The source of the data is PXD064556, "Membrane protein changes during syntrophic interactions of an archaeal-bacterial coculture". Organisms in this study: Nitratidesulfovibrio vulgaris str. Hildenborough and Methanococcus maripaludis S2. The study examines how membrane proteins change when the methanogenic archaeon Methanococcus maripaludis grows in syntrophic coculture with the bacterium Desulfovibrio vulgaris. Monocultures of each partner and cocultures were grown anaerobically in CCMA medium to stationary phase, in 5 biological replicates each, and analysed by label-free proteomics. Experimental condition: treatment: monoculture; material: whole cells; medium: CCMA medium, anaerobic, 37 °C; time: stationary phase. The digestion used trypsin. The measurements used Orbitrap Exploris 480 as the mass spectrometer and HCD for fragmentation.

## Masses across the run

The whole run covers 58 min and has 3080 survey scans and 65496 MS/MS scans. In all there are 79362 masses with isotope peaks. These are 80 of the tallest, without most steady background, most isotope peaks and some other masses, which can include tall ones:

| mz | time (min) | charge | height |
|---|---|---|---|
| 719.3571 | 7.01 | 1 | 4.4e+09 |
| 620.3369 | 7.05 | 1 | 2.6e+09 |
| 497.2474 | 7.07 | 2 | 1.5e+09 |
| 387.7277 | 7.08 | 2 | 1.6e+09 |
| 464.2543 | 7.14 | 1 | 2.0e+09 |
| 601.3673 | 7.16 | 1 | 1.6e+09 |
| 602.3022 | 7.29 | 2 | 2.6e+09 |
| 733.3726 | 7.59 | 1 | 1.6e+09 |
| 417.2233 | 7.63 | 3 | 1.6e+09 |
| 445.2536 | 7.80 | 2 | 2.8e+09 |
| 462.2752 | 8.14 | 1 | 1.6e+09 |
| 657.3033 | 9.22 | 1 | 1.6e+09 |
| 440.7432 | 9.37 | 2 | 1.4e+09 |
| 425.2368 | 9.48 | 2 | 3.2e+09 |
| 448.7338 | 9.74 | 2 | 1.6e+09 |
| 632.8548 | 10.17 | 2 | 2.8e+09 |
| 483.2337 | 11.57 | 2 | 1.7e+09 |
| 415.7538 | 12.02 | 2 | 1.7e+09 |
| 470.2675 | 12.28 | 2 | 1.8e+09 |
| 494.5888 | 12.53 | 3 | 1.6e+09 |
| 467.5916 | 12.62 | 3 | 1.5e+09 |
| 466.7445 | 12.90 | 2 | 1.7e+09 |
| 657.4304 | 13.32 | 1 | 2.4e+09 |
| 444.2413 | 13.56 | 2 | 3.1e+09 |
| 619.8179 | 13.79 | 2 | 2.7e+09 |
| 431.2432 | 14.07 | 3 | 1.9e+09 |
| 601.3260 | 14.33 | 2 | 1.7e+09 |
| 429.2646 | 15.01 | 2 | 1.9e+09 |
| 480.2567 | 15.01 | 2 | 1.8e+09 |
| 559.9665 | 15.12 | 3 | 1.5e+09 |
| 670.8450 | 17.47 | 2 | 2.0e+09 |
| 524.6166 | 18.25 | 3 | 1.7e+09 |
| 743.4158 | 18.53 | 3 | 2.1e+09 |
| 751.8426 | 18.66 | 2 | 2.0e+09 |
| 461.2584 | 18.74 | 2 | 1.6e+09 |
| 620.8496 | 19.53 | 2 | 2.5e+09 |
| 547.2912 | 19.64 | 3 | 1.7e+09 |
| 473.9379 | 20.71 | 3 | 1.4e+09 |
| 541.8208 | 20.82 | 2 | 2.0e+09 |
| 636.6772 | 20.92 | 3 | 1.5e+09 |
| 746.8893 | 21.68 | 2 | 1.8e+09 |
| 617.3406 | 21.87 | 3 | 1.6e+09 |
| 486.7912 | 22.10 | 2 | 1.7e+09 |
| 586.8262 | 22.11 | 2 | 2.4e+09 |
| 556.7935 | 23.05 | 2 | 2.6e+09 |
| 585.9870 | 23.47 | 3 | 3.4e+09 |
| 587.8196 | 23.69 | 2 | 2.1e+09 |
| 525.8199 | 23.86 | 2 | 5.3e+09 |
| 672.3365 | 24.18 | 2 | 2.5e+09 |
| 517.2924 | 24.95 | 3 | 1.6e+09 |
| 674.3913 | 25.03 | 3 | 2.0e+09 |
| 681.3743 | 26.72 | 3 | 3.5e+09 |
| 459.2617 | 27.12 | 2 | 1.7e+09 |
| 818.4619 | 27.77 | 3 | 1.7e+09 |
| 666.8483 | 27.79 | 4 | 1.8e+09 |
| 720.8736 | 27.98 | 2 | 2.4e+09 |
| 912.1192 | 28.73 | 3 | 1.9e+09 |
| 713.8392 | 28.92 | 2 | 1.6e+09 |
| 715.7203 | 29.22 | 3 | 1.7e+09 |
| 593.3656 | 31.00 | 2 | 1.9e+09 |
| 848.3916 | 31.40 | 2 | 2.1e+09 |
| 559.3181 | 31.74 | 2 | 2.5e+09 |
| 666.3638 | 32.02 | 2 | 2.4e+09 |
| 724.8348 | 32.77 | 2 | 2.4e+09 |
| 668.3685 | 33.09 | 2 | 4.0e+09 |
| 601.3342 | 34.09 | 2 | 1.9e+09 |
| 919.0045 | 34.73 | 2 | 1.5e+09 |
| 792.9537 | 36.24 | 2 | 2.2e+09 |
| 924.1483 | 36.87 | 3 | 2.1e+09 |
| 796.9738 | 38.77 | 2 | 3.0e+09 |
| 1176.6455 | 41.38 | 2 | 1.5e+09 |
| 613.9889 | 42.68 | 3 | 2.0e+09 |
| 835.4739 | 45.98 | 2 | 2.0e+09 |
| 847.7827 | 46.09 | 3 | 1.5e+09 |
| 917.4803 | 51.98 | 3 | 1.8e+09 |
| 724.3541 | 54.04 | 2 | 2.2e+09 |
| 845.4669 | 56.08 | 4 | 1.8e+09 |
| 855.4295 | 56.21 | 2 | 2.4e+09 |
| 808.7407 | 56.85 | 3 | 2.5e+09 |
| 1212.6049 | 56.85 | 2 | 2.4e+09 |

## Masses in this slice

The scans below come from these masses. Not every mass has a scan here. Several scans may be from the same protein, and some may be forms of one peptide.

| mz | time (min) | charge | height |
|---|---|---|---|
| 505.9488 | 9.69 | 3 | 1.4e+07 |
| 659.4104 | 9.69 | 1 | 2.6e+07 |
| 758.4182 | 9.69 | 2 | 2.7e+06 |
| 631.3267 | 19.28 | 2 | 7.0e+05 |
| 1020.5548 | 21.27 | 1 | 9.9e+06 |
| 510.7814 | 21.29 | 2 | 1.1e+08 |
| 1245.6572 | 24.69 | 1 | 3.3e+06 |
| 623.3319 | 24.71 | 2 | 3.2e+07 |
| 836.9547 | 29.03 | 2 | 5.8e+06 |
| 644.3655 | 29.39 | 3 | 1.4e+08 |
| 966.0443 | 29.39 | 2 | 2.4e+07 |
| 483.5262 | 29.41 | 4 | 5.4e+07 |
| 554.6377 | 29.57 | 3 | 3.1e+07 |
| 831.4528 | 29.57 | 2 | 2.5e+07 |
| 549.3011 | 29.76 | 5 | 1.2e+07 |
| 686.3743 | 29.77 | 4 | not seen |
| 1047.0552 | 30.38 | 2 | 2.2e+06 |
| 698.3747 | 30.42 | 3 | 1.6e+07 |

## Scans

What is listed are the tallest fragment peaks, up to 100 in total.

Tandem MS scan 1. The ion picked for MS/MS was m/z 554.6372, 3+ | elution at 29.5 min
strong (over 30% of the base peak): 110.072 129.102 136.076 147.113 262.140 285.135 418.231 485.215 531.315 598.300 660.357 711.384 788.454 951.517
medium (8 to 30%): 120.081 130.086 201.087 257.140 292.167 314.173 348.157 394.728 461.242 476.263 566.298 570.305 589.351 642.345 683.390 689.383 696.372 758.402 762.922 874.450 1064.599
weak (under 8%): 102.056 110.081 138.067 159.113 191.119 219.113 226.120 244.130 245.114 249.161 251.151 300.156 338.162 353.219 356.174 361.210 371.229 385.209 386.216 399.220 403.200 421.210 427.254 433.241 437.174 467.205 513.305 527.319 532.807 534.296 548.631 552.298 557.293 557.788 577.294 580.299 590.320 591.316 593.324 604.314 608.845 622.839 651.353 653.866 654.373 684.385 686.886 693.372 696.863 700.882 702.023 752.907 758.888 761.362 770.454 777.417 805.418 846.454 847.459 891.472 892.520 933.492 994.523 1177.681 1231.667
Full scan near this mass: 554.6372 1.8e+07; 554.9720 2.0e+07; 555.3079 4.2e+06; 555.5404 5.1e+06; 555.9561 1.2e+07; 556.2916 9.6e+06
Ion assignments: 147.113 = y1+, 262.140 = y2+, 361.210 = y3+, 418.231 = y4+, 531.315 = y5+, 660.357 = y6+, 788.454 = y7+, 394.728 = y7++, 951.517 = y8+, 476.263 = y8++, 1064.599 = y9+, 532.807 = y9++, 1177.681 = y10+, 589.351 = y10++, 653.866 = y11++, 689.383 = y12++, 762.922 = y13++, 285.135 = b2+, 356.174 = b3+, 485.215 = b4+, 598.300 = b5+, 711.384 = b6+, 874.450 = b7+, 566.298 = b9++, 622.839 = b10++, 651.353 = b11++, 700.882 = b12++, 758.402 = b13++, 129.102 = y1-H2O+, 130.086 = y1-NH3+, 244.130 = y2-H2O+, 245.114 = y2-NH3+, 513.305 = y5-H2O+, 642.345 = y6-H2O+, 386.216 = y7-NH3++, 338.162 = b3-H2O+, 467.205 = b4-H2O+, 693.372 = b6-H2O+, 557.293 = b9-H2O++, 557.788 = b9-NH3++, 257.140 = a2+, 570.305 = a5+, 683.390 = a6+, 846.454 = a7+, 548.631 = p-H2O+++, 191.119 = int FA-CO, 201.087 = int AE, 219.113 = int FA, 292.167 = int YK, 300.156 = int EIG, 314.173 = int AEL, 348.157 = int FAE, 353.219 = int KEI-H2O, 371.229 = int KEI, 385.209 = int IGVD, 403.200 = int YKE-H2O, 421.210 = int YKE, 427.254 = int AELI, 461.242 = int FAEL, 534.296 = int IYKE, 102.056 = imm(E), 110.072 = imm(H), 120.081 = imm(F), 136.076 = imm(Y), 654.373 = y11++ isotope, 847.459 = a7+ isotope
Interpretation: HFAELIYKEIGVDK
Match confidence: 99%
Alternatives: none

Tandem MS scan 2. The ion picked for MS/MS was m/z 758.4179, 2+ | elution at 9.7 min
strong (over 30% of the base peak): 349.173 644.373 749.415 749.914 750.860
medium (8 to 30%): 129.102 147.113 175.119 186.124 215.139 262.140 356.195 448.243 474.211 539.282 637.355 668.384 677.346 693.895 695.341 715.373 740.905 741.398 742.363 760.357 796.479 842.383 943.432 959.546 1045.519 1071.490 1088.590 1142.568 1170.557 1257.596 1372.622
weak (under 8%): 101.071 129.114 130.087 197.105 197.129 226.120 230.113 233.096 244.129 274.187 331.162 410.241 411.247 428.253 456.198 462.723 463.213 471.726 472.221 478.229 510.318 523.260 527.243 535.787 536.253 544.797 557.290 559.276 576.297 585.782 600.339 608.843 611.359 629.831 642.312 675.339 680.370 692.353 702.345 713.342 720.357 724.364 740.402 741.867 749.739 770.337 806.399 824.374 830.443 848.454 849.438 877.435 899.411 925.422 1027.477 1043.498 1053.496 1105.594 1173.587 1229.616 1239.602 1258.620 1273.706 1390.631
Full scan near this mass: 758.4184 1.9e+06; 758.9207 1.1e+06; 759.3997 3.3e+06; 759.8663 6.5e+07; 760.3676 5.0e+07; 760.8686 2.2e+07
Ion assignments: 175.119 = y1+, 274.187 = y2+, 411.247 = y3+, 510.318 = y4+, 611.359 = y5+, 668.384 = y6+, 796.479 = y7+, 959.546 = y8+, 1088.590 = y9+, 544.797 = y9++, 608.843 = y10++, 1273.706 = y11+, 637.355 = y11++, 693.895 = y12++, 428.253 = b4+, 557.290 = b5+, 720.357 = b6+, 848.454 = b7+, 1105.594 = b10+, 535.787 = y9-H2O++, 600.339 = y10-NH3++, 410.241 = b4-H2O+, 539.282 = b5-H2O+, 702.345 = b6-H2O+, 830.443 = b7-H2O+, 215.139 = a2+, 749.415 = p-H2O++, 749.914 = p-NH3++, 478.229 = int GKEY, 129.114 = imm(R)
Interpretation: EIGKEYKGTVHVR
Match confidence: 99%
Alternatives: none

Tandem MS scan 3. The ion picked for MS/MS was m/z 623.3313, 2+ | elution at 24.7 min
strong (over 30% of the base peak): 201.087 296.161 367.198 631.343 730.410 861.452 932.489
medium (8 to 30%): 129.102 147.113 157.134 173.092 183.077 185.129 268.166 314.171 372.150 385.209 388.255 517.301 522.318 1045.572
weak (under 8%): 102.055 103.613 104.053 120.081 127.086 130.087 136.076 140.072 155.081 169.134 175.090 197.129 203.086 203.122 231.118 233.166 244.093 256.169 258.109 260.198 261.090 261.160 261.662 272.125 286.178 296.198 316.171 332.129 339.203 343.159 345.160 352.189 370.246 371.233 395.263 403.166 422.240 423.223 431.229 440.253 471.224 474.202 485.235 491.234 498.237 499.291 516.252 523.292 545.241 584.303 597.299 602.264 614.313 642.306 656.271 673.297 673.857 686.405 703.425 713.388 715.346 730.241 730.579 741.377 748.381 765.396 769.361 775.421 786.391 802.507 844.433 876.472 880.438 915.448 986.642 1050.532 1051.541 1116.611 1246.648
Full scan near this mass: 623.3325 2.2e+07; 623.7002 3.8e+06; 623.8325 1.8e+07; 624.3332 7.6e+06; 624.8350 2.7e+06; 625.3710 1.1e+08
Ion assignments: 147.113 = y1+, 260.198 = y2+, 388.255 = y3+, 517.301 = y4+, 631.343 = y5+, 316.171 = y5++, 730.410 = y6+, 861.452 = y7+, 431.229 = y7++, 932.489 = y8+, 1045.572 = y9+, 523.292 = y9++, 1116.611 = y10+, 201.087 = b2+, 314.171 = b3+, 385.209 = b4+, 516.252 = b5+, 129.102 = y1-H2O+, 130.087 = y1-NH3+, 370.246 = y3-H2O+, 371.233 = y3-NH3+, 499.291 = y4-H2O+, 713.388 = y6-NH3+, 844.433 = y7-NH3+, 183.077 = b2-H2O+, 296.161 = b3-H2O+, 367.198 = b4-H2O+, 498.237 = b5-H2O+, 102.055 = a1+, 173.092 = a2+, 286.178 = a3+, 157.134 = int AL-CO, 175.090 = int AM-CO, 185.129 = int AL, 203.086 = int AM, 203.122 = int MV-CO, 231.118 = int MV, 244.093 = int NE, 258.109 = int EQ, 343.159 = int VNE, 345.160 = int MVN, 372.150 = int NEQ, 471.224 = int VNEQ, 474.202 = int MVNE, 485.235 = int NEQL, 104.053 = imm(M)
Interpretation: EALAMVNEQLK
Match confidence: 99%
Alternatives: none

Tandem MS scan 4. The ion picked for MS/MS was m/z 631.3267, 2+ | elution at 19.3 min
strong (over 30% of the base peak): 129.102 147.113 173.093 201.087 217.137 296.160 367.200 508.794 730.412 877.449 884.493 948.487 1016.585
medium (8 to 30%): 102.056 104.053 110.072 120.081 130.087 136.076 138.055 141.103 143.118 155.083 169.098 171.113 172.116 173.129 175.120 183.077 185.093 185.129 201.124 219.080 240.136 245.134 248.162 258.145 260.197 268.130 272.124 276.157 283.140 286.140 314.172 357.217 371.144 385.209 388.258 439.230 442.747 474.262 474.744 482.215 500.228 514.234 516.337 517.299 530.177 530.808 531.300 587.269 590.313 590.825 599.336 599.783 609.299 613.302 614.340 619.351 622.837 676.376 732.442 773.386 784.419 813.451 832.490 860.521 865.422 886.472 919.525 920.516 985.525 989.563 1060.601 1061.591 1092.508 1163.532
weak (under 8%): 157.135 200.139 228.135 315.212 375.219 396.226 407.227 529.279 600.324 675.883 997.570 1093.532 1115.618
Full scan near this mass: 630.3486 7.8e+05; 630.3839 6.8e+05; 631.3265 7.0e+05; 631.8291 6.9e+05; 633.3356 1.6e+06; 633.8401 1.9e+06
Relative to scan 3, this peptide measures about 15.99 Da heavier. Shared peaks include that scan's b2+, b3+, b4+, y1+, y2+, y3+, y4+ and y6+. Shifted by that mass, divided by the ion's charge: that scan's y7+ to 877.449, y7++ to 439.230, y8+ to 948.487.
Ion assignments: 147.113 = y1+, 260.197 = y2+, 388.258 = y3+, 517.299 = y4+, 730.412 = y6+, 877.449 = y7+, 439.230 = y7++, 948.487 = y8+, 474.744 = y8++, 201.087 = b2+, 314.172 = b3+, 385.209 = b4+, 129.102 = y1-H2O+, 130.087 = y1-NH3+, 813.451 = y7-CH4SO+, 407.227 = y7-CH4SO++, 442.747 = y8-CH4SO++, 997.570 = y9-CH4SO+, 183.077 = b2-H2O+, 296.160 = b3-H2O+, 367.200 = b4-H2O+, 514.234 = b5-H2O+, 613.302 = b6-H2O+, 102.056 = a1+, 173.093 = a2+, 357.217 = a4+, 104.053 = imm(M)
Interpretation: EALAM[Oxidation]VNEQLK
Match confidence: 99%
Alternatives: none
Probably mixed in: AEAEKLMLVEK, 2+, precursor 630.85. Ions: 272.124 = b3+, 276.157 = y2+, 619.351 = y5+, 773.386 = b7+, 886.472 = b8+

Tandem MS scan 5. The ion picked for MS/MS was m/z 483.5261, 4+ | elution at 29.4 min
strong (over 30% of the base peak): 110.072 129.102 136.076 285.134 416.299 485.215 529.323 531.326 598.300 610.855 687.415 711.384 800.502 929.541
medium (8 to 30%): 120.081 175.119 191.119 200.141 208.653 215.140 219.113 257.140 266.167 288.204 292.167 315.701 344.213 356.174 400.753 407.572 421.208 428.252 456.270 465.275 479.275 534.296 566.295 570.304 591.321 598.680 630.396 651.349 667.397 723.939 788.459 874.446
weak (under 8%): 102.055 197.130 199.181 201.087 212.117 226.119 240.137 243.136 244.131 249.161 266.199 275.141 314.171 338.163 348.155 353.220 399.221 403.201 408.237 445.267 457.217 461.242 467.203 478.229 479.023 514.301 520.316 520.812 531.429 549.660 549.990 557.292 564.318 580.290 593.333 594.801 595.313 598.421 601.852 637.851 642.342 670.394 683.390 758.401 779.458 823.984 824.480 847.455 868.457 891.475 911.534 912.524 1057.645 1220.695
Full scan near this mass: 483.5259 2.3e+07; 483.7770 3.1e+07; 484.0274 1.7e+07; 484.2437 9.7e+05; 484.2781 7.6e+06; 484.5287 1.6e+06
Relative to scan 1, the neutral mass is about 269.19 Da heavier. Shared peaks include that scan's b3+, b4+, b5+, b6+, b7+, b9++, b11++ and b13++. Moved by the same mass: that scan's y1+ to 416.299 (y3+ here), y2+ to 531.326 (y4+ here), y3+ to 630.396 (y5+ here), y4+ to 687.415 (y6+ here), y5+ to 800.502 (y7+ here).
Ion assignments: 175.119 = y1+, 288.204 = y2+, 416.299 = y3+, 208.653 = y3++, 531.326 = y4+, 266.167 = y4++, 630.396 = y5+, 315.701 = y5++, 687.415 = y6+, 344.213 = y6++, 800.502 = y7+, 400.753 = y7++, 929.541 = y8+, 465.275 = y8++, 1057.645 = y9+, 529.323 = y9++, 353.220 = y9+++, 1220.695 = y10+, 610.855 = y10++, 407.572 = y10+++, 667.397 = y11++, 445.267 = y11+++, 723.939 = y12++, 788.459 = y13++, 823.984 = y14++, 549.660 = y14+++, 598.680 = y15+++, 285.134 = b2+, 356.174 = b3+, 485.215 = b4+, 598.300 = b5+, 711.384 = b6+, 874.446 = b7+, 566.295 = b9++, 651.349 = b11++, 758.401 = b13++, 200.141 = y3-NH3++, 514.301 = y4-NH3+, 670.394 = y6-NH3+, 911.534 = y8-H2O+, 912.524 = y8-NH3+, 456.270 = y8-H2O++, 520.316 = y9-H2O++, 520.812 = y9-NH3++, 601.852 = y10-H2O++, 779.458 = y13-H2O++, 338.163 = b3-H2O+, 467.203 = b4-H2O+, 580.290 = b5-H2O+, 557.292 = b9-H2O++, 642.342 = b11-H2O++, 257.140 = a2+, 457.217 = a4+, 570.304 = a5+, 683.390 = a6+, 479.023 = p-H2O++++, 191.119 = int FA-CO, 201.087 = int AE, 215.140 = int EL-CO, 219.113 = int FA, 243.136 = int EL, 244.131 = int DK, 292.167 = int YK, 314.171 = int AEL, 348.155 = int FAE, 399.221 = int EIGV, 403.201 = int YKE-H2O, 421.208 = int YKE, 428.252 = int KEIG, 461.242 = int FAEL, 534.296 = int IYKE, 102.055 = imm(E), 110.072 = imm(H), 120.081 = imm(F), 136.076 = imm(Y), 479.275 = p-H2O++++ isotope, 549.990 = y14+++ isotope, 824.480 = y14++ isotope
Interpretation: HFAELIYKEIGVDKIR
Match confidence: 99%
Alternatives: none

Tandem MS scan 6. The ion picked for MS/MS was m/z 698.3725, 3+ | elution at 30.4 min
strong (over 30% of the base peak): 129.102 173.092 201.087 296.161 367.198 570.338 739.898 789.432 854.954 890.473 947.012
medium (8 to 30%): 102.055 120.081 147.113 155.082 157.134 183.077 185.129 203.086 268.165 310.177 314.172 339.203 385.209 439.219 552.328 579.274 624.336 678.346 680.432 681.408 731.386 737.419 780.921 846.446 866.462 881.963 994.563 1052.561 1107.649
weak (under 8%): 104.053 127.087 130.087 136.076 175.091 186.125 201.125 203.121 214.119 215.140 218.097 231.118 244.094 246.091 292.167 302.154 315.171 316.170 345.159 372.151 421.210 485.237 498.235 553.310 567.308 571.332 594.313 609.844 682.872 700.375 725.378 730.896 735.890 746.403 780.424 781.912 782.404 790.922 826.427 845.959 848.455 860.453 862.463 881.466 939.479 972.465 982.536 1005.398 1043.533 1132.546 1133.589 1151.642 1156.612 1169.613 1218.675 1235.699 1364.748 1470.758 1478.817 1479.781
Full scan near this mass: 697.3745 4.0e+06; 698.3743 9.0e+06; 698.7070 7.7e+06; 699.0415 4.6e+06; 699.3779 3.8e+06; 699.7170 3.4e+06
Compared with scan 3, the neutral mass is about 847.45 Da heavier. Shared peaks include that scan's b2+, b3+, b4+ and y1+. Shifted by that mass, divided by the ion's charge: scan 3's y2+ to 1107.649 (y9+ here), y3+ to 1235.699 (y10+ here), y4+ to 1364.748 (y11+ here), y5++ to 739.898 (y12++ here), y7++ to 854.954 (y14++ here).
Ion assignments: 147.113 = y1+, 310.177 = y2+, 439.219 = y3+, 567.308 = y4+, 624.336 = y5+, 737.419 = y6+, 866.462 = y7+, 994.563 = y8+, 1107.649 = y9+, 1235.699 = y10+, 1364.748 = y11+, 682.872 = y11++, 739.898 = y12++, 789.432 = y13++, 854.954 = y14++, 890.473 = y15++, 947.012 = y16++, 982.536 = y17++, 201.087 = b2+, 314.172 = b3+, 385.209 = b4+, 129.102 = y1-H2O+, 130.087 = y1-NH3+, 292.167 = y2-H2O+, 421.210 = y3-H2O+, 848.455 = y7-H2O+, 1218.675 = y10-NH3+, 609.844 = y10-NH3++, 730.896 = y12-H2O++, 731.386 = y12-NH3++, 780.424 = y13-H2O++, 780.921 = y13-NH3++, 845.959 = y14-H2O++, 846.446 = y14-NH3++, 881.466 = y15-H2O++, 881.963 = y15-NH3++, 183.077 = b2-H2O+, 296.161 = b3-H2O+, 367.198 = b4-H2O+, 498.235 = b5-H2O+, 102.055 = a1+, 173.092 = a2+, 157.134 = int AL-CO, 175.091 = int AM-CO, 185.129 = int AL, 186.125 = int GK, 203.086 = int AM, 203.121 = int MV-CO, 214.119 = int VN, 231.118 = int MV, 244.094 = int NE, 302.154 = int AMV, 316.170 = int LAM, 345.159 = int MVN, 372.151 = int NEQ, 485.237 = int NEQL, 104.053 = imm(M), 136.076 = imm(Y)
Interpretation: EALAMVNEQLKEIGKEYK
Match confidence: 99%
Alternatives: none

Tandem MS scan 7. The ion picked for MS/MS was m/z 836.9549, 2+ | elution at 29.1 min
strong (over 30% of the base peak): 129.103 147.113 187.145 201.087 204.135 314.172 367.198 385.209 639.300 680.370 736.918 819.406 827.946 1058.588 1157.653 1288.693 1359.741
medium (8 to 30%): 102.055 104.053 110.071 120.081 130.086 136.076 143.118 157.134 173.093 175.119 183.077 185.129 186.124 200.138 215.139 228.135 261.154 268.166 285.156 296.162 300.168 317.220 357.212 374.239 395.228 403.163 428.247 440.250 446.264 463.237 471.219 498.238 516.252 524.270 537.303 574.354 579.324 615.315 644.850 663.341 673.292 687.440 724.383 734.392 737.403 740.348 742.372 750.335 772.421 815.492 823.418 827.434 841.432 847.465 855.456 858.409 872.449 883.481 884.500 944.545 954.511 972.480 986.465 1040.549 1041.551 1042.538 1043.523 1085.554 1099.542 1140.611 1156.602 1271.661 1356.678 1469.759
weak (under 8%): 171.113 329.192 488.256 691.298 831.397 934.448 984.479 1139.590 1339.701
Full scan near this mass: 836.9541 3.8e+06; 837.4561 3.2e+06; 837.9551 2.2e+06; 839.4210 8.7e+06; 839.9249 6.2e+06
Against scan 6, this peptide measures about 420.20 Da lighter. Recurring here: scan 6's b2+, b3+, b4+ and y1+. Shifted by that mass: scan 6's y5+ to 204.135 (y2+ here), y6+ to 317.220 (y3+ here), y7+ to 446.264 (y4+ here), y8+ to 574.354 (y5+ here), y9+ to 687.440 (y6+ here).
Ion assignments: 147.113 = y1+, 204.135 = y2+, 317.220 = y3+, 446.264 = y4+, 574.354 = y5+, 687.440 = y6+, 815.492 = y7+, 944.545 = y8+, 1058.588 = y9+, 1157.653 = y10+, 579.324 = y10++, 1288.693 = y11+, 644.850 = y11++, 1359.741 = y12+, 680.370 = y12++, 736.918 = y13++, 772.421 = y14++, 201.087 = b2+, 314.172 = b3+, 385.209 = b4+, 516.252 = b5+, 615.315 = b6+, 858.409 = b8+, 986.465 = b9+, 1099.542 = b10+, 1356.678 = b12+, 1469.759 = b13+, 129.103 = y1-H2O+, 130.086 = y1-NH3+, 186.124 = y2-H2O+, 428.247 = y4-H2O+, 1041.551 = y9-NH3+, 1140.611 = y10-NH3+, 1271.661 = y11-NH3+, 183.077 = b2-H2O+, 296.162 = b3-H2O+, 367.198 = b4-H2O+, 498.238 = b5-H2O+, 102.055 = a1+, 173.093 = a2+, 357.212 = a4+, 488.256 = a5+, 827.946 = p-H2O++, 143.118 = int IG-CO, 157.134 = int AL-CO, 171.113 = int IG, 185.129 = int AL, 471.219 = int VNEQ, 104.053 = imm(M)
Interpretation: EALAMVNEQLKEIGK
Match confidence: 99%
Alternatives: none

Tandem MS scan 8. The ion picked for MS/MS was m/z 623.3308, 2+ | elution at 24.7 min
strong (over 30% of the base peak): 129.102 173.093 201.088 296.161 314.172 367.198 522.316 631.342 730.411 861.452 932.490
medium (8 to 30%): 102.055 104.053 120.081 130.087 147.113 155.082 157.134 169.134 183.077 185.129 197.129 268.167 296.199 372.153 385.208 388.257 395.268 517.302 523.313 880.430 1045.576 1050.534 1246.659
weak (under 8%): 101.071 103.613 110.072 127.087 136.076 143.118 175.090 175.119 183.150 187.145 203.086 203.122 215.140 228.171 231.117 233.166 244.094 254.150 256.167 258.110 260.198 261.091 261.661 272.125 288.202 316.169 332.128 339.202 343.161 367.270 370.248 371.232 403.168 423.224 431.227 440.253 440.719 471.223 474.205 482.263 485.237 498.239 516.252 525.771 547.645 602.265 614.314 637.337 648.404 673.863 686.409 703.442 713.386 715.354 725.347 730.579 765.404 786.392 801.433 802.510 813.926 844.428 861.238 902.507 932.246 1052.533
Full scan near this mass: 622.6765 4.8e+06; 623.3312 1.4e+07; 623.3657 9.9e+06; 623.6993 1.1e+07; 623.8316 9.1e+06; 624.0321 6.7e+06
Same precursor as scan 3 and at about the same time. Recurring here: that scan's y3+, y4+, y5+, y6+, y7+, y7++, y8+ and y9+.
Ion assignments: 147.113 = y1+, 260.198 = y2+, 388.257 = y3+, 517.302 = y4+, 631.342 = y5+, 730.411 = y6+, 861.452 = y7+, 431.227 = y7++, 932.490 = y8+, 1045.576 = y9+, 201.088 = b2+, 314.172 = b3+, 385.208 = b4+, 516.252 = b5+, 129.102 = y1-H2O+, 130.087 = y1-NH3+, 370.248 = y3-H2O+, 371.232 = y3-NH3+, 713.386 = y6-NH3+, 844.428 = y7-NH3+, 183.077 = b2-H2O+, 296.161 = b3-H2O+, 367.198 = b4-H2O+, 498.239 = b5-H2O+, 102.055 = a1+, 173.093 = a2+, 157.134 = int AL-CO, 175.090 = int AM-CO, 185.129 = int AL, 203.086 = int AM, 203.122 = int MV-CO, 231.117 = int MV, 244.094 = int NE, 256.167 = int ALA, 258.110 = int EQ, 316.169 = int LAM, 343.161 = int VNE, 372.153 = int NEQ, 471.223 = int VNEQ, 474.205 = int MVNE, 485.237 = int NEQL, 101.071 = imm(Q), 104.053 = imm(M)
Interpretation: EALAMVNEQLK
Match confidence: 99%
Alternatives: none
Probably mixed in: KVPVVVPVGIDQDPHIR, 3+, precursor 623.37. Ions: 175.119 = y1+, 228.171 = b2+, 288.202 = y2+, 522.316 = y4+, 765.404 = y6+, 880.430 = y7+, 1050.534 = y9+, 1246.659 = y11+

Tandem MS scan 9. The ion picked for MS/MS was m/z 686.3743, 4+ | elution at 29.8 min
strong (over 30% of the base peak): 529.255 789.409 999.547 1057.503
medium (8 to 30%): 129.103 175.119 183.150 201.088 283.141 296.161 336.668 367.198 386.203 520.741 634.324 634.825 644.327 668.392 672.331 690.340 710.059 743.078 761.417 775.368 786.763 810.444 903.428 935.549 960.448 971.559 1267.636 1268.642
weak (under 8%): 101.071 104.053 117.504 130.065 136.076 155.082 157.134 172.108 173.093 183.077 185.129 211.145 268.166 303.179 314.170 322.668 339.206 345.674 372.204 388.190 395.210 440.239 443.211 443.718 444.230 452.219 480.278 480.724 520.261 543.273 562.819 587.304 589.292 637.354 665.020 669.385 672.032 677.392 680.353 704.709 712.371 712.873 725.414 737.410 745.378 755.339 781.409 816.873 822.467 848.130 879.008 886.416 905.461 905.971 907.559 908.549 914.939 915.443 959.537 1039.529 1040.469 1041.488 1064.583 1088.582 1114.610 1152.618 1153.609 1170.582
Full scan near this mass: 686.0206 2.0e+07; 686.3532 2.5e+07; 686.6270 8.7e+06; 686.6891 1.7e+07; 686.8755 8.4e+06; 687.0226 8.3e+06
Against scan 6, this peptide measures about 649.37 Da heavier. Recurring here: that scan's b2+ and b3+. Shifted by that mass, divided by the ion's charge: scan 6's y2+ to 959.537 (y8+ here), y3+ to 1088.582 (y9+ here), y12++ to 1064.583 (y18++ here).
Ion assignments: 175.119 = y1+, 668.392 = y6+, 959.537 = y8+, 480.278 = y8++, 1088.582 = y9+, 637.354 = y11++, 822.467 = y14++, 879.008 = y15++, 672.032 = y17+++, 1064.583 = y18++, 710.059 = y18+++, 743.078 = y19+++, 786.763 = y20+++, 810.444 = y21+++, 848.130 = y22+++, 201.088 = b2+, 314.170 = b3+, 183.077 = b2-H2O+, 296.161 = b3-H2O+, 367.198 = b4-H2O+, 173.093 = a2+, 101.071 = imm(Q), 104.053 = imm(M), 136.076 = imm(Y)
Interpretation: EALAMVNEQLKEIGKEYKGTVHVR
Match confidence: 99%
Alternatives: none
Probably mixed in: RVM[Oxidation]WTVPLPGQMGFHQR, 3+, precursor 686.02. Ions: 303.179 = y2+, 440.239 = y3+, 587.304 = y4+, 589.292 = b4+, 644.327 = y5+, 690.340 = b5+, 775.368 = y6+, 789.409 = b6+, 903.428 = y7+, 960.448 = y8+, 999.547 = b8+, 1057.503 = y9+, 1170.582 = y10+, 1267.636 = y11+

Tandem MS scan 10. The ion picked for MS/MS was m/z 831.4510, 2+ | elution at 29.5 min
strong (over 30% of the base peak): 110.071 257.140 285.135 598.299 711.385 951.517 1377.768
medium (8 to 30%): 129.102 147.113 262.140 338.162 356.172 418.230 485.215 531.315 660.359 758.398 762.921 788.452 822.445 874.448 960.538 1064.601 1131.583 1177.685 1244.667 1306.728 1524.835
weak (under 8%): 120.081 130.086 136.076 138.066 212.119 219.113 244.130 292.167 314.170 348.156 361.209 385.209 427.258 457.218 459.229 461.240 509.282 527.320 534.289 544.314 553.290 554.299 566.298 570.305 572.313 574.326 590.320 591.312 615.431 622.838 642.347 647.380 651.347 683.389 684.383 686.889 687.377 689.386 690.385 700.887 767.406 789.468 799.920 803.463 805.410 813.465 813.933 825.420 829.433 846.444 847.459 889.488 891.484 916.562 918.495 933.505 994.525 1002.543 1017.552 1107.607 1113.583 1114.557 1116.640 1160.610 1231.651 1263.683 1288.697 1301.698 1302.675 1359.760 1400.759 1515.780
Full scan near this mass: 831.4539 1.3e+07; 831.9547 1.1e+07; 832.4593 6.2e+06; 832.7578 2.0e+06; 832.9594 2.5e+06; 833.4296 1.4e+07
The same neutral mass as scan 1, in a different charge state and at about the same time. Recurring here: that scan's y5+, y6+, y7+, y8+, y9+, y10+, y12++ and y13++.
Ion assignments: 147.113 = y1+, 262.140 = y2+, 361.209 = y3+, 418.230 = y4+, 531.315 = y5+, 660.359 = y6+, 788.452 = y7+, 951.517 = y8+, 1064.601 = y9+, 1177.685 = y10+, 1306.728 = y11+, 1377.768 = y12+, 689.386 = y12++, 1524.835 = y13+, 762.921 = y13++, 285.135 = b2+, 356.172 = b3+, 485.215 = b4+, 598.299 = b5+, 711.385 = b6+, 874.448 = b7+, 1002.543 = b8+, 1131.583 = b9+, 566.298 = b9++, 1244.667 = b10+, 622.838 = b10++, 1301.698 = b11+, 651.347 = b11++, 1400.759 = b12+, 700.887 = b12++, 1515.780 = b13+, 758.398 = b13++, 129.102 = y1-H2O+, 130.086 = y1-NH3+, 244.130 = y2-H2O+, 642.347 = y6-H2O+, 933.505 = y8-H2O+, 1359.760 = y12-H2O+, 338.162 = b3-H2O+, 1113.583 = b9-H2O+, 1114.557 = b9-NH3+, 257.140 = a2+, 457.218 = a4+, 570.305 = a5+, 683.389 = a6+, 822.445 = p-H2O++, 219.113 = int FA, 292.167 = int YK, 314.170 = int AEL, 348.156 = int FAE, 385.209 = int IGVD, 427.258 = int AELI, 461.240 = int FAEL, 110.071 = imm(H), 120.081 = imm(F), 136.076 = imm(Y)
Interpretation: HFAELIYKEIGVDK
Match confidence: 99%
Alternatives: none

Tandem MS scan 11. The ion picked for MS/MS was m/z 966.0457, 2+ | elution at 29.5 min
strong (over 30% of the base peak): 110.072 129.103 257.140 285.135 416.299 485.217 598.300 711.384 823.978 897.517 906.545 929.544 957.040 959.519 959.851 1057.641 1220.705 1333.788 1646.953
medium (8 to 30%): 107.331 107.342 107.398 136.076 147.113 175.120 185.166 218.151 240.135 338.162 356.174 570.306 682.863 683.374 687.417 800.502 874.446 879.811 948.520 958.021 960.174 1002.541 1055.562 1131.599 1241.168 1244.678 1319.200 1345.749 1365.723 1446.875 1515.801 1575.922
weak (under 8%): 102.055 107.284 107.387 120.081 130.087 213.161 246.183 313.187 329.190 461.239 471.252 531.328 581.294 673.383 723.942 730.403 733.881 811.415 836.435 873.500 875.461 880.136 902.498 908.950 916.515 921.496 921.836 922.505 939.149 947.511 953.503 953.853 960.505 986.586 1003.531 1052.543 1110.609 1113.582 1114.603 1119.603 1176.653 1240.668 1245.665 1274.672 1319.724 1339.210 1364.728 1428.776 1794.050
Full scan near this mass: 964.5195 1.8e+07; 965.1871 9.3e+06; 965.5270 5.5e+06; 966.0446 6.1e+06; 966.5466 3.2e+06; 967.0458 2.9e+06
Same neutral mass as scan 5, in a different charge state and at about the same time. Recurring here: that scan's y4+, y6+, y7+, y8+, y9+, y10+, y12++ and y14++.
Ion assignments: 175.120 = y1+, 416.299 = y3+, 531.328 = y4+, 687.417 = y6+, 800.502 = y7+, 929.544 = y8+, 1057.641 = y9+, 1220.705 = y10+, 1333.788 = y11+, 1446.875 = y12+, 723.942 = y12++, 1575.922 = y13+, 1646.953 = y14+, 823.978 = y14++, 897.517 = y15++, 285.135 = b2+, 356.174 = b3+, 485.217 = b4+, 598.300 = b5+, 711.384 = b6+, 874.446 = b7+, 1002.541 = b8+, 1131.599 = b9+, 1244.678 = b10+, 1515.801 = b13+, 338.162 = b3-H2O+, 1113.582 = b9-H2O+, 257.140 = a2+, 570.306 = a5+, 957.040 = p-H2O++, 461.239 = int FAEL, 102.055 = imm(E), 110.072 = imm(H), 120.081 = imm(F), 136.076 = imm(Y)
Interpretation: HFAELIYKEIGVDKIR
Match confidence: 99%
Alternatives: none

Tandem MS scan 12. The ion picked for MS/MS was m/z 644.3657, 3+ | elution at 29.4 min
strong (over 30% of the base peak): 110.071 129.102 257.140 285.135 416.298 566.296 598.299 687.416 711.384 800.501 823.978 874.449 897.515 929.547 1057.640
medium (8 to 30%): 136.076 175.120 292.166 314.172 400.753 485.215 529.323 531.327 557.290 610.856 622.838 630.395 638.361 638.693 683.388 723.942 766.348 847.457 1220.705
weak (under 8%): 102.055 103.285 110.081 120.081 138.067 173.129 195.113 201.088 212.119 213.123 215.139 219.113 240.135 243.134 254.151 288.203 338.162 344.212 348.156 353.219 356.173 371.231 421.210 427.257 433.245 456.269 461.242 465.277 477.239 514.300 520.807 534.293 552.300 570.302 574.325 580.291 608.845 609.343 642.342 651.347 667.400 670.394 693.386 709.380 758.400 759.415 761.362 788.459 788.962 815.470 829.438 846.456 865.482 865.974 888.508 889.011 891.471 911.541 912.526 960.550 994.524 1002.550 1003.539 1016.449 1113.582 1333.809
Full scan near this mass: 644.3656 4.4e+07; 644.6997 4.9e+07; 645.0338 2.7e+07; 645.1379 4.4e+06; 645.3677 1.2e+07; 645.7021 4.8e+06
Same neutral mass as scan 5, at another charge and at about the same time. Shared peaks include that scan's y9+, y9++, y10+, y10++, y11++, y12++, y13++ and y14++.
Ion assignments: 175.120 = y1+, 288.203 = y2+, 416.298 = y3+, 531.327 = y4+, 630.395 = y5+, 687.416 = y6+, 344.212 = y6++, 800.501 = y7+, 400.753 = y7++, 929.547 = y8+, 465.277 = y8++, 1057.640 = y9+, 529.323 = y9++, 1220.705 = y10+, 610.856 = y10++, 667.400 = y11++, 723.942 = y12++, 788.459 = y13++, 823.978 = y14++, 897.515 = y15++, 285.135 = b2+, 356.173 = b3+, 485.215 = b4+, 598.299 = b5+, 711.384 = b6+, 874.449 = b7+, 1002.550 = b8+, 566.296 = b9++, 622.838 = b10++, 651.347 = b11++, 758.400 = b13++, 514.300 = y4-NH3+, 670.394 = y6-NH3+, 911.541 = y8-H2O+, 912.526 = y8-NH3+, 456.269 = y8-H2O++, 520.807 = y9-NH3++, 815.470 = y14-NH3++, 888.508 = y15-H2O++, 338.162 = b3-H2O+, 580.291 = b5-H2O+, 1113.582 = b9-H2O+, 557.290 = b9-H2O++, 642.342 = b11-H2O++, 257.140 = a2+, 570.302 = a5+, 683.388 = a6+, 846.456 = a7+, 638.361 = p-H2O+++, 638.693 = p-NH3+++, 201.088 = int AE, 215.139 = int EL-CO, 219.113 = int FA, 243.134 = int EL, 292.166 = int YK, 314.172 = int AEL, 348.156 = int FAE, 353.219 = int KEI-H2O, 371.231 = int KEI, 421.210 = int YKE, 427.257 = int AELI, 461.242 = int FAEL, 534.293 = int IYKE, 102.055 = imm(E), 110.071 = imm(H), 120.081 = imm(F), 136.076 = imm(Y), 788.962 = y13++ isotope, 889.011 = y15-H2O++ isotope
Interpretation: HFAELIYKEIGVDKIR
Match confidence: 99%
Alternatives: none

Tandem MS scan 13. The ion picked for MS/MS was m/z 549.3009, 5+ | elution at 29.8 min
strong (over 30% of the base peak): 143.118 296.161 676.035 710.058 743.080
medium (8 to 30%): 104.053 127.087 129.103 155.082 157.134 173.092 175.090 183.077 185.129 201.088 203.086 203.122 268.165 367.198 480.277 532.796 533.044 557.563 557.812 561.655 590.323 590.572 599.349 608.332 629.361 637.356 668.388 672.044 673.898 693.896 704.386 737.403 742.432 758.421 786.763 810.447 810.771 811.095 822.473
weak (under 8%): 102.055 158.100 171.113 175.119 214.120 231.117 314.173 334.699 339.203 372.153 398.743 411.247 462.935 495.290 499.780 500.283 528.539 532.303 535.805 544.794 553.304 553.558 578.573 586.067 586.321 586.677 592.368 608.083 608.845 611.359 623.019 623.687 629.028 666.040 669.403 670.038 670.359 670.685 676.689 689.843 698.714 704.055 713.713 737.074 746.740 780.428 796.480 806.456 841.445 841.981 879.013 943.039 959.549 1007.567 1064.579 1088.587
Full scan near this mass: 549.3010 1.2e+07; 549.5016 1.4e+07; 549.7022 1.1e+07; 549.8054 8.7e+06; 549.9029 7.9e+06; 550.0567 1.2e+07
The same neutral mass as scan 9, in a different charge state and at about the same time. Shared peaks include scan 9's y14++, y15++, y17+++, y18++, y18+++, y19+++, y20+++ and y21+++.
Ion assignments: 175.119 = y1+, 411.247 = y3+, 611.359 = y5+, 668.388 = y6+, 334.699 = y6++, 796.480 = y7+, 398.743 = y7++, 959.549 = y8+, 480.277 = y8++, 1088.587 = y9+, 544.794 = y9++, 608.845 = y10++, 637.356 = y11++, 693.896 = y12++, 462.935 = y12+++, 758.421 = y13++, 822.473 = y14++, 879.013 = y15++, 943.039 = y16++, 629.028 = y16+++, 1007.567 = y17++, 672.044 = y17+++, 1064.579 = y18++, 710.058 = y18+++, 743.080 = y19+++, 786.763 = y20+++, 810.447 = y21+++, 201.088 = b2+, 314.173 = b3+, 183.077 = b2-H2O+, 296.161 = b3-H2O+, 367.198 = b4-H2O+, 102.055 = a1+, 173.092 = a2+, 143.118 = int IG-CO, 157.134 = int AL-CO, 171.113 = int IG, 175.090 = int AM-CO, 185.129 = int AL, 203.086 = int AM, 203.122 = int MV-CO, 214.120 = int VN, 231.117 = int MV, 372.153 = int NEQ, 104.053 = imm(M), 629.361 = y16+++ isotope
Interpretation: EALAMVNEQLKEIGKEYKGTVHVR
Match confidence: 99%
Alternatives: none

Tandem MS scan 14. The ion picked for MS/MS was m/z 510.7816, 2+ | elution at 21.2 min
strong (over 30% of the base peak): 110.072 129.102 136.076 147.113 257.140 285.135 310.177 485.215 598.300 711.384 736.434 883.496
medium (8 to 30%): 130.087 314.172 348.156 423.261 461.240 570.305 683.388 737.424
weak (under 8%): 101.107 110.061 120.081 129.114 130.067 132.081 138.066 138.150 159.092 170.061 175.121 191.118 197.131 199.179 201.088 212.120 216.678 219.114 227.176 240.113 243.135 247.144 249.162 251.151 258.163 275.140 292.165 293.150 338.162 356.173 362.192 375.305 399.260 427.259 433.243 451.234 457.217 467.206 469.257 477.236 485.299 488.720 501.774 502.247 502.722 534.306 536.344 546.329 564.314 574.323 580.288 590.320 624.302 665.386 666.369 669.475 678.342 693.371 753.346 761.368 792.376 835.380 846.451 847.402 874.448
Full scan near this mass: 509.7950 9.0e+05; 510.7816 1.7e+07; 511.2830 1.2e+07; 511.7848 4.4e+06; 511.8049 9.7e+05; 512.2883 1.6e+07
Compared with scan 10, the neutral mass is about 641.34 Da lighter. Shared peaks include that scan's b2+, b3+, b4+, b5+, b6+, b7+ and y1+. Moved by the same mass: that scan's y8+ to 310.177 (y2+ here), y9+ to 423.261 (y3+ here), y10+ to 536.344 (y4+ here), y11+ to 665.386 (y5+ here), y13+ to 883.496 (y7+ here).
Ion assignments: 147.113 = y1+, 310.177 = y2+, 423.261 = y3+, 536.344 = y4+, 665.386 = y5+, 883.496 = y7+, 285.135 = b2+, 356.173 = b3+, 485.215 = b4+, 598.300 = b5+, 711.384 = b6+, 874.448 = b7+, 129.102 = y1-H2O+, 130.087 = y1-NH3+, 292.165 = y2-H2O+, 293.150 = y2-NH3+, 433.243 = y7-H2O++, 338.162 = b3-H2O+, 467.206 = b4-H2O+, 580.288 = b5-H2O+, 693.371 = b6-H2O+, 257.140 = a2+, 457.217 = a4+, 570.305 = a5+, 683.388 = a6+, 846.451 = a7+, 501.774 = p-H2O++, 191.118 = int FA-CO, 199.179 = int LI-CO, 201.088 = int AE, 219.114 = int FA, 227.176 = int LI, 243.135 = int EL, 314.172 = int AEL, 348.156 = int FAE, 427.259 = int AELI, 461.240 = int FAEL, 101.107 = imm(K), 110.072 = imm(H), 120.081 = imm(F), 136.076 = imm(Y)
Interpretation: HFAELIYK
Match confidence: 99%
Alternatives: none

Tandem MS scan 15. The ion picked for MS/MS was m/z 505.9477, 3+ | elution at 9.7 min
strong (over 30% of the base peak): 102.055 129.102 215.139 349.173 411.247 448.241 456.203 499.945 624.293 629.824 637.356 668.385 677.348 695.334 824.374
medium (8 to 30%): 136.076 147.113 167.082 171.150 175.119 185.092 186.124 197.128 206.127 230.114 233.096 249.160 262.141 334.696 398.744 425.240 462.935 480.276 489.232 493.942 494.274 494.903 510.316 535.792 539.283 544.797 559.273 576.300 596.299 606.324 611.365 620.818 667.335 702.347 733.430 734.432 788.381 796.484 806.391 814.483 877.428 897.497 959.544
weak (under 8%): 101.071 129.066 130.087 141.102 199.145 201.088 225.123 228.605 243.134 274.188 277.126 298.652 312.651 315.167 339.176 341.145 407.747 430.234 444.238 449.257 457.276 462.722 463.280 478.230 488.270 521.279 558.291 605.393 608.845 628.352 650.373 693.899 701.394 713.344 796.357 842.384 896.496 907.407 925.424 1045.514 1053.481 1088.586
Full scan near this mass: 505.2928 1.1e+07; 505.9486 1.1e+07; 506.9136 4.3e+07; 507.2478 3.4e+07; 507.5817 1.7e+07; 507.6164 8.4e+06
The same neutral mass as scan 2, at another charge and at about the same time. Shared peaks include scan 2's y6+, y7+, y8+, y9+, y9++, y10++, y11++ and y12++.
Ion assignments: 175.119 = y1+, 274.188 = y2+, 411.247 = y3+, 206.127 = y3++, 510.316 = y4+, 611.365 = y5+, 668.385 = y6+, 334.696 = y6++, 796.484 = y7+, 398.744 = y7++, 959.544 = y8+, 480.276 = y8++, 1088.586 = y9+, 544.797 = y9++, 608.845 = y10++, 637.356 = y11++, 425.240 = y11+++, 693.899 = y12++, 462.935 = y12+++, 243.134 = b2+, 650.373 = y6-H2O+, 535.792 = y9-H2O++, 628.352 = y11-H2O++, 225.123 = b2-H2O+, 539.283 = b5-H2O+, 702.347 = b6-H2O+, 444.238 = b8-H2O++, 102.055 = a1+, 215.139 = a2+, 499.945 = p-H2O+++, 315.167 = int GKE, 478.230 = int GKEY, 136.076 = imm(Y)
Interpretation: EIGKEYKGTVHVR
Match confidence: 99%
Alternatives: none
Probably mixed in: EMGRPAAETQVSDK, 3+, precursor 506.91. Ions: 147.113 = y1+, 262.141 = y2+, 349.173 = y3+, 448.241 = y4+, 576.300 = y5+, 677.348 = y6+, 713.344 = b7+, 806.391 = y7+, 842.384 = b8+, 877.428 = y8+, 1045.514 = y10+

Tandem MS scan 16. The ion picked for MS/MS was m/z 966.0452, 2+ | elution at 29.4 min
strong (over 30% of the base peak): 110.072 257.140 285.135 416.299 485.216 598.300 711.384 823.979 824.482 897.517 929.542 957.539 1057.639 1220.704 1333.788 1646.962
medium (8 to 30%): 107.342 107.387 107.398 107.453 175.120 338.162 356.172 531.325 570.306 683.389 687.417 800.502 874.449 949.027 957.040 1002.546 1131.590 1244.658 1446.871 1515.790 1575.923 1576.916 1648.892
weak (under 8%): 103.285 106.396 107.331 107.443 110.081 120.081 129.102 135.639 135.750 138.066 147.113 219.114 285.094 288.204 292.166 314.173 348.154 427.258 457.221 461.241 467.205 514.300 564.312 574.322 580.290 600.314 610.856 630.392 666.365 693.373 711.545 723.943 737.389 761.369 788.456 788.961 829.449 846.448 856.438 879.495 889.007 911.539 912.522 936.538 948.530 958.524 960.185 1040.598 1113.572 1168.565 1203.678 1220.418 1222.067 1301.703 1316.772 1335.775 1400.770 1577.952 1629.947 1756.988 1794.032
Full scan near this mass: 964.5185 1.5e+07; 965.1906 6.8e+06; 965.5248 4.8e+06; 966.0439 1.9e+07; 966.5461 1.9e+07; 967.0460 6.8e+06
Same neutral mass as scan 5, at another charge and at about the same time. Shared peaks include scan 5's y7+, y8+, y9+, y10+, y10++, y12++, y13++ and y14++.
Ion assignments: 175.120 = y1+, 288.204 = y2+, 416.299 = y3+, 531.325 = y4+, 630.392 = y5+, 687.417 = y6+, 800.502 = y7+, 929.542 = y8+, 1057.639 = y9+, 1220.704 = y10+, 610.856 = y10++, 1333.788 = y11+, 1446.871 = y12+, 723.943 = y12++, 1575.923 = y13+, 788.456 = y13++, 1646.962 = y14+, 823.979 = y14++, 1794.032 = y15+, 897.517 = y15++, 285.135 = b2+, 356.172 = b3+, 485.216 = b4+, 598.300 = b5+, 711.384 = b6+, 874.449 = b7+, 1002.546 = b8+, 1131.590 = b9+, 1301.703 = b11+, 1400.770 = b12+, 1515.790 = b13+, 514.300 = y4-NH3+, 911.539 = y8-H2O+, 912.522 = y8-NH3+, 1203.678 = y10-NH3+, 1316.772 = y11-NH3+, 889.007 = y15-NH3++, 338.162 = b3-H2O+, 467.205 = b4-H2O+, 580.290 = b5-H2O+, 693.373 = b6-H2O+, 856.438 = b7-H2O+, 1113.572 = b9-H2O+, 257.140 = a2+, 457.221 = a4+, 570.306 = a5+, 683.389 = a6+, 957.040 = p-H2O++, 957.539 = p-NH3++, 219.114 = int FA, 292.166 = int YK, 314.173 = int AEL, 348.154 = int FAE, 427.258 = int AELI, 461.241 = int FAEL, 110.072 = imm(H), 120.081 = imm(F), 788.961 = y13++ isotope, 824.482 = y14++ isotope, 1576.916 = y13+ isotope
Interpretation: HFAELIYKEIGVDKIR
Match confidence: 99%
Alternatives: none

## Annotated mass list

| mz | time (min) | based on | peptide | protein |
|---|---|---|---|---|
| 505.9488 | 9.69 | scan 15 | EIGKEYKGTVHVR | hdrB2 |
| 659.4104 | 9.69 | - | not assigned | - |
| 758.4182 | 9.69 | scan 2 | EIGKEYKGTVHVR | hdrB2 |
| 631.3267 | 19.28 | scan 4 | EALAM[Oxidation]VNEQLK | hdrB2 |
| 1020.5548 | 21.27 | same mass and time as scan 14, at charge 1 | HFAELIYK | hdrB2 |
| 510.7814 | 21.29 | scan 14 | HFAELIYK | hdrB2 |
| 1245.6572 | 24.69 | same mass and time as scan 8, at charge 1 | EALAMVNEQLK | hdrB2 |
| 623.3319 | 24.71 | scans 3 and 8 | EALAMVNEQLK | hdrB2 |
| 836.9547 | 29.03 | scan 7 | EALAMVNEQLKEIGK | hdrB2 |
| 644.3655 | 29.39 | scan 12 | HFAELIYKEIGVDKIR | hdrB2 |
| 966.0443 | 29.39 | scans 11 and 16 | HFAELIYKEIGVDKIR | hdrB2 |
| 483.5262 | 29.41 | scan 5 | HFAELIYKEIGVDKIR | hdrB2 |
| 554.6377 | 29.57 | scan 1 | HFAELIYKEIGVDK | hdrB2 |
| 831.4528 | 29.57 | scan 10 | HFAELIYKEIGVDK | hdrB2 |
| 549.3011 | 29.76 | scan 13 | EALAMVNEQLKEIGKEYKGTVHVR | hdrB2 |
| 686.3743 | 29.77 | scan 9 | EALAMVNEQLKEIGKEYKGTVHVR | hdrB2 |
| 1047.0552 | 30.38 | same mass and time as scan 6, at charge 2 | EALAMVNEQLKEIGKEYK | hdrB2 |
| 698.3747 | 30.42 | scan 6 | EALAMVNEQLKEIGKEYK | hdrB2 |

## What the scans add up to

- Scans 1, 2, 3, 4, 5, 6, 7, 8, 9, 10, 11, 12, 13, 14, 15 and 16: 8 peptides of H(2)/formate:CoB-CoM heterodisulfide,ferredoxin reductase subunit B2 (hdrB2, Q6LYD8). These scans cover residues 97-136 of its 293 residues.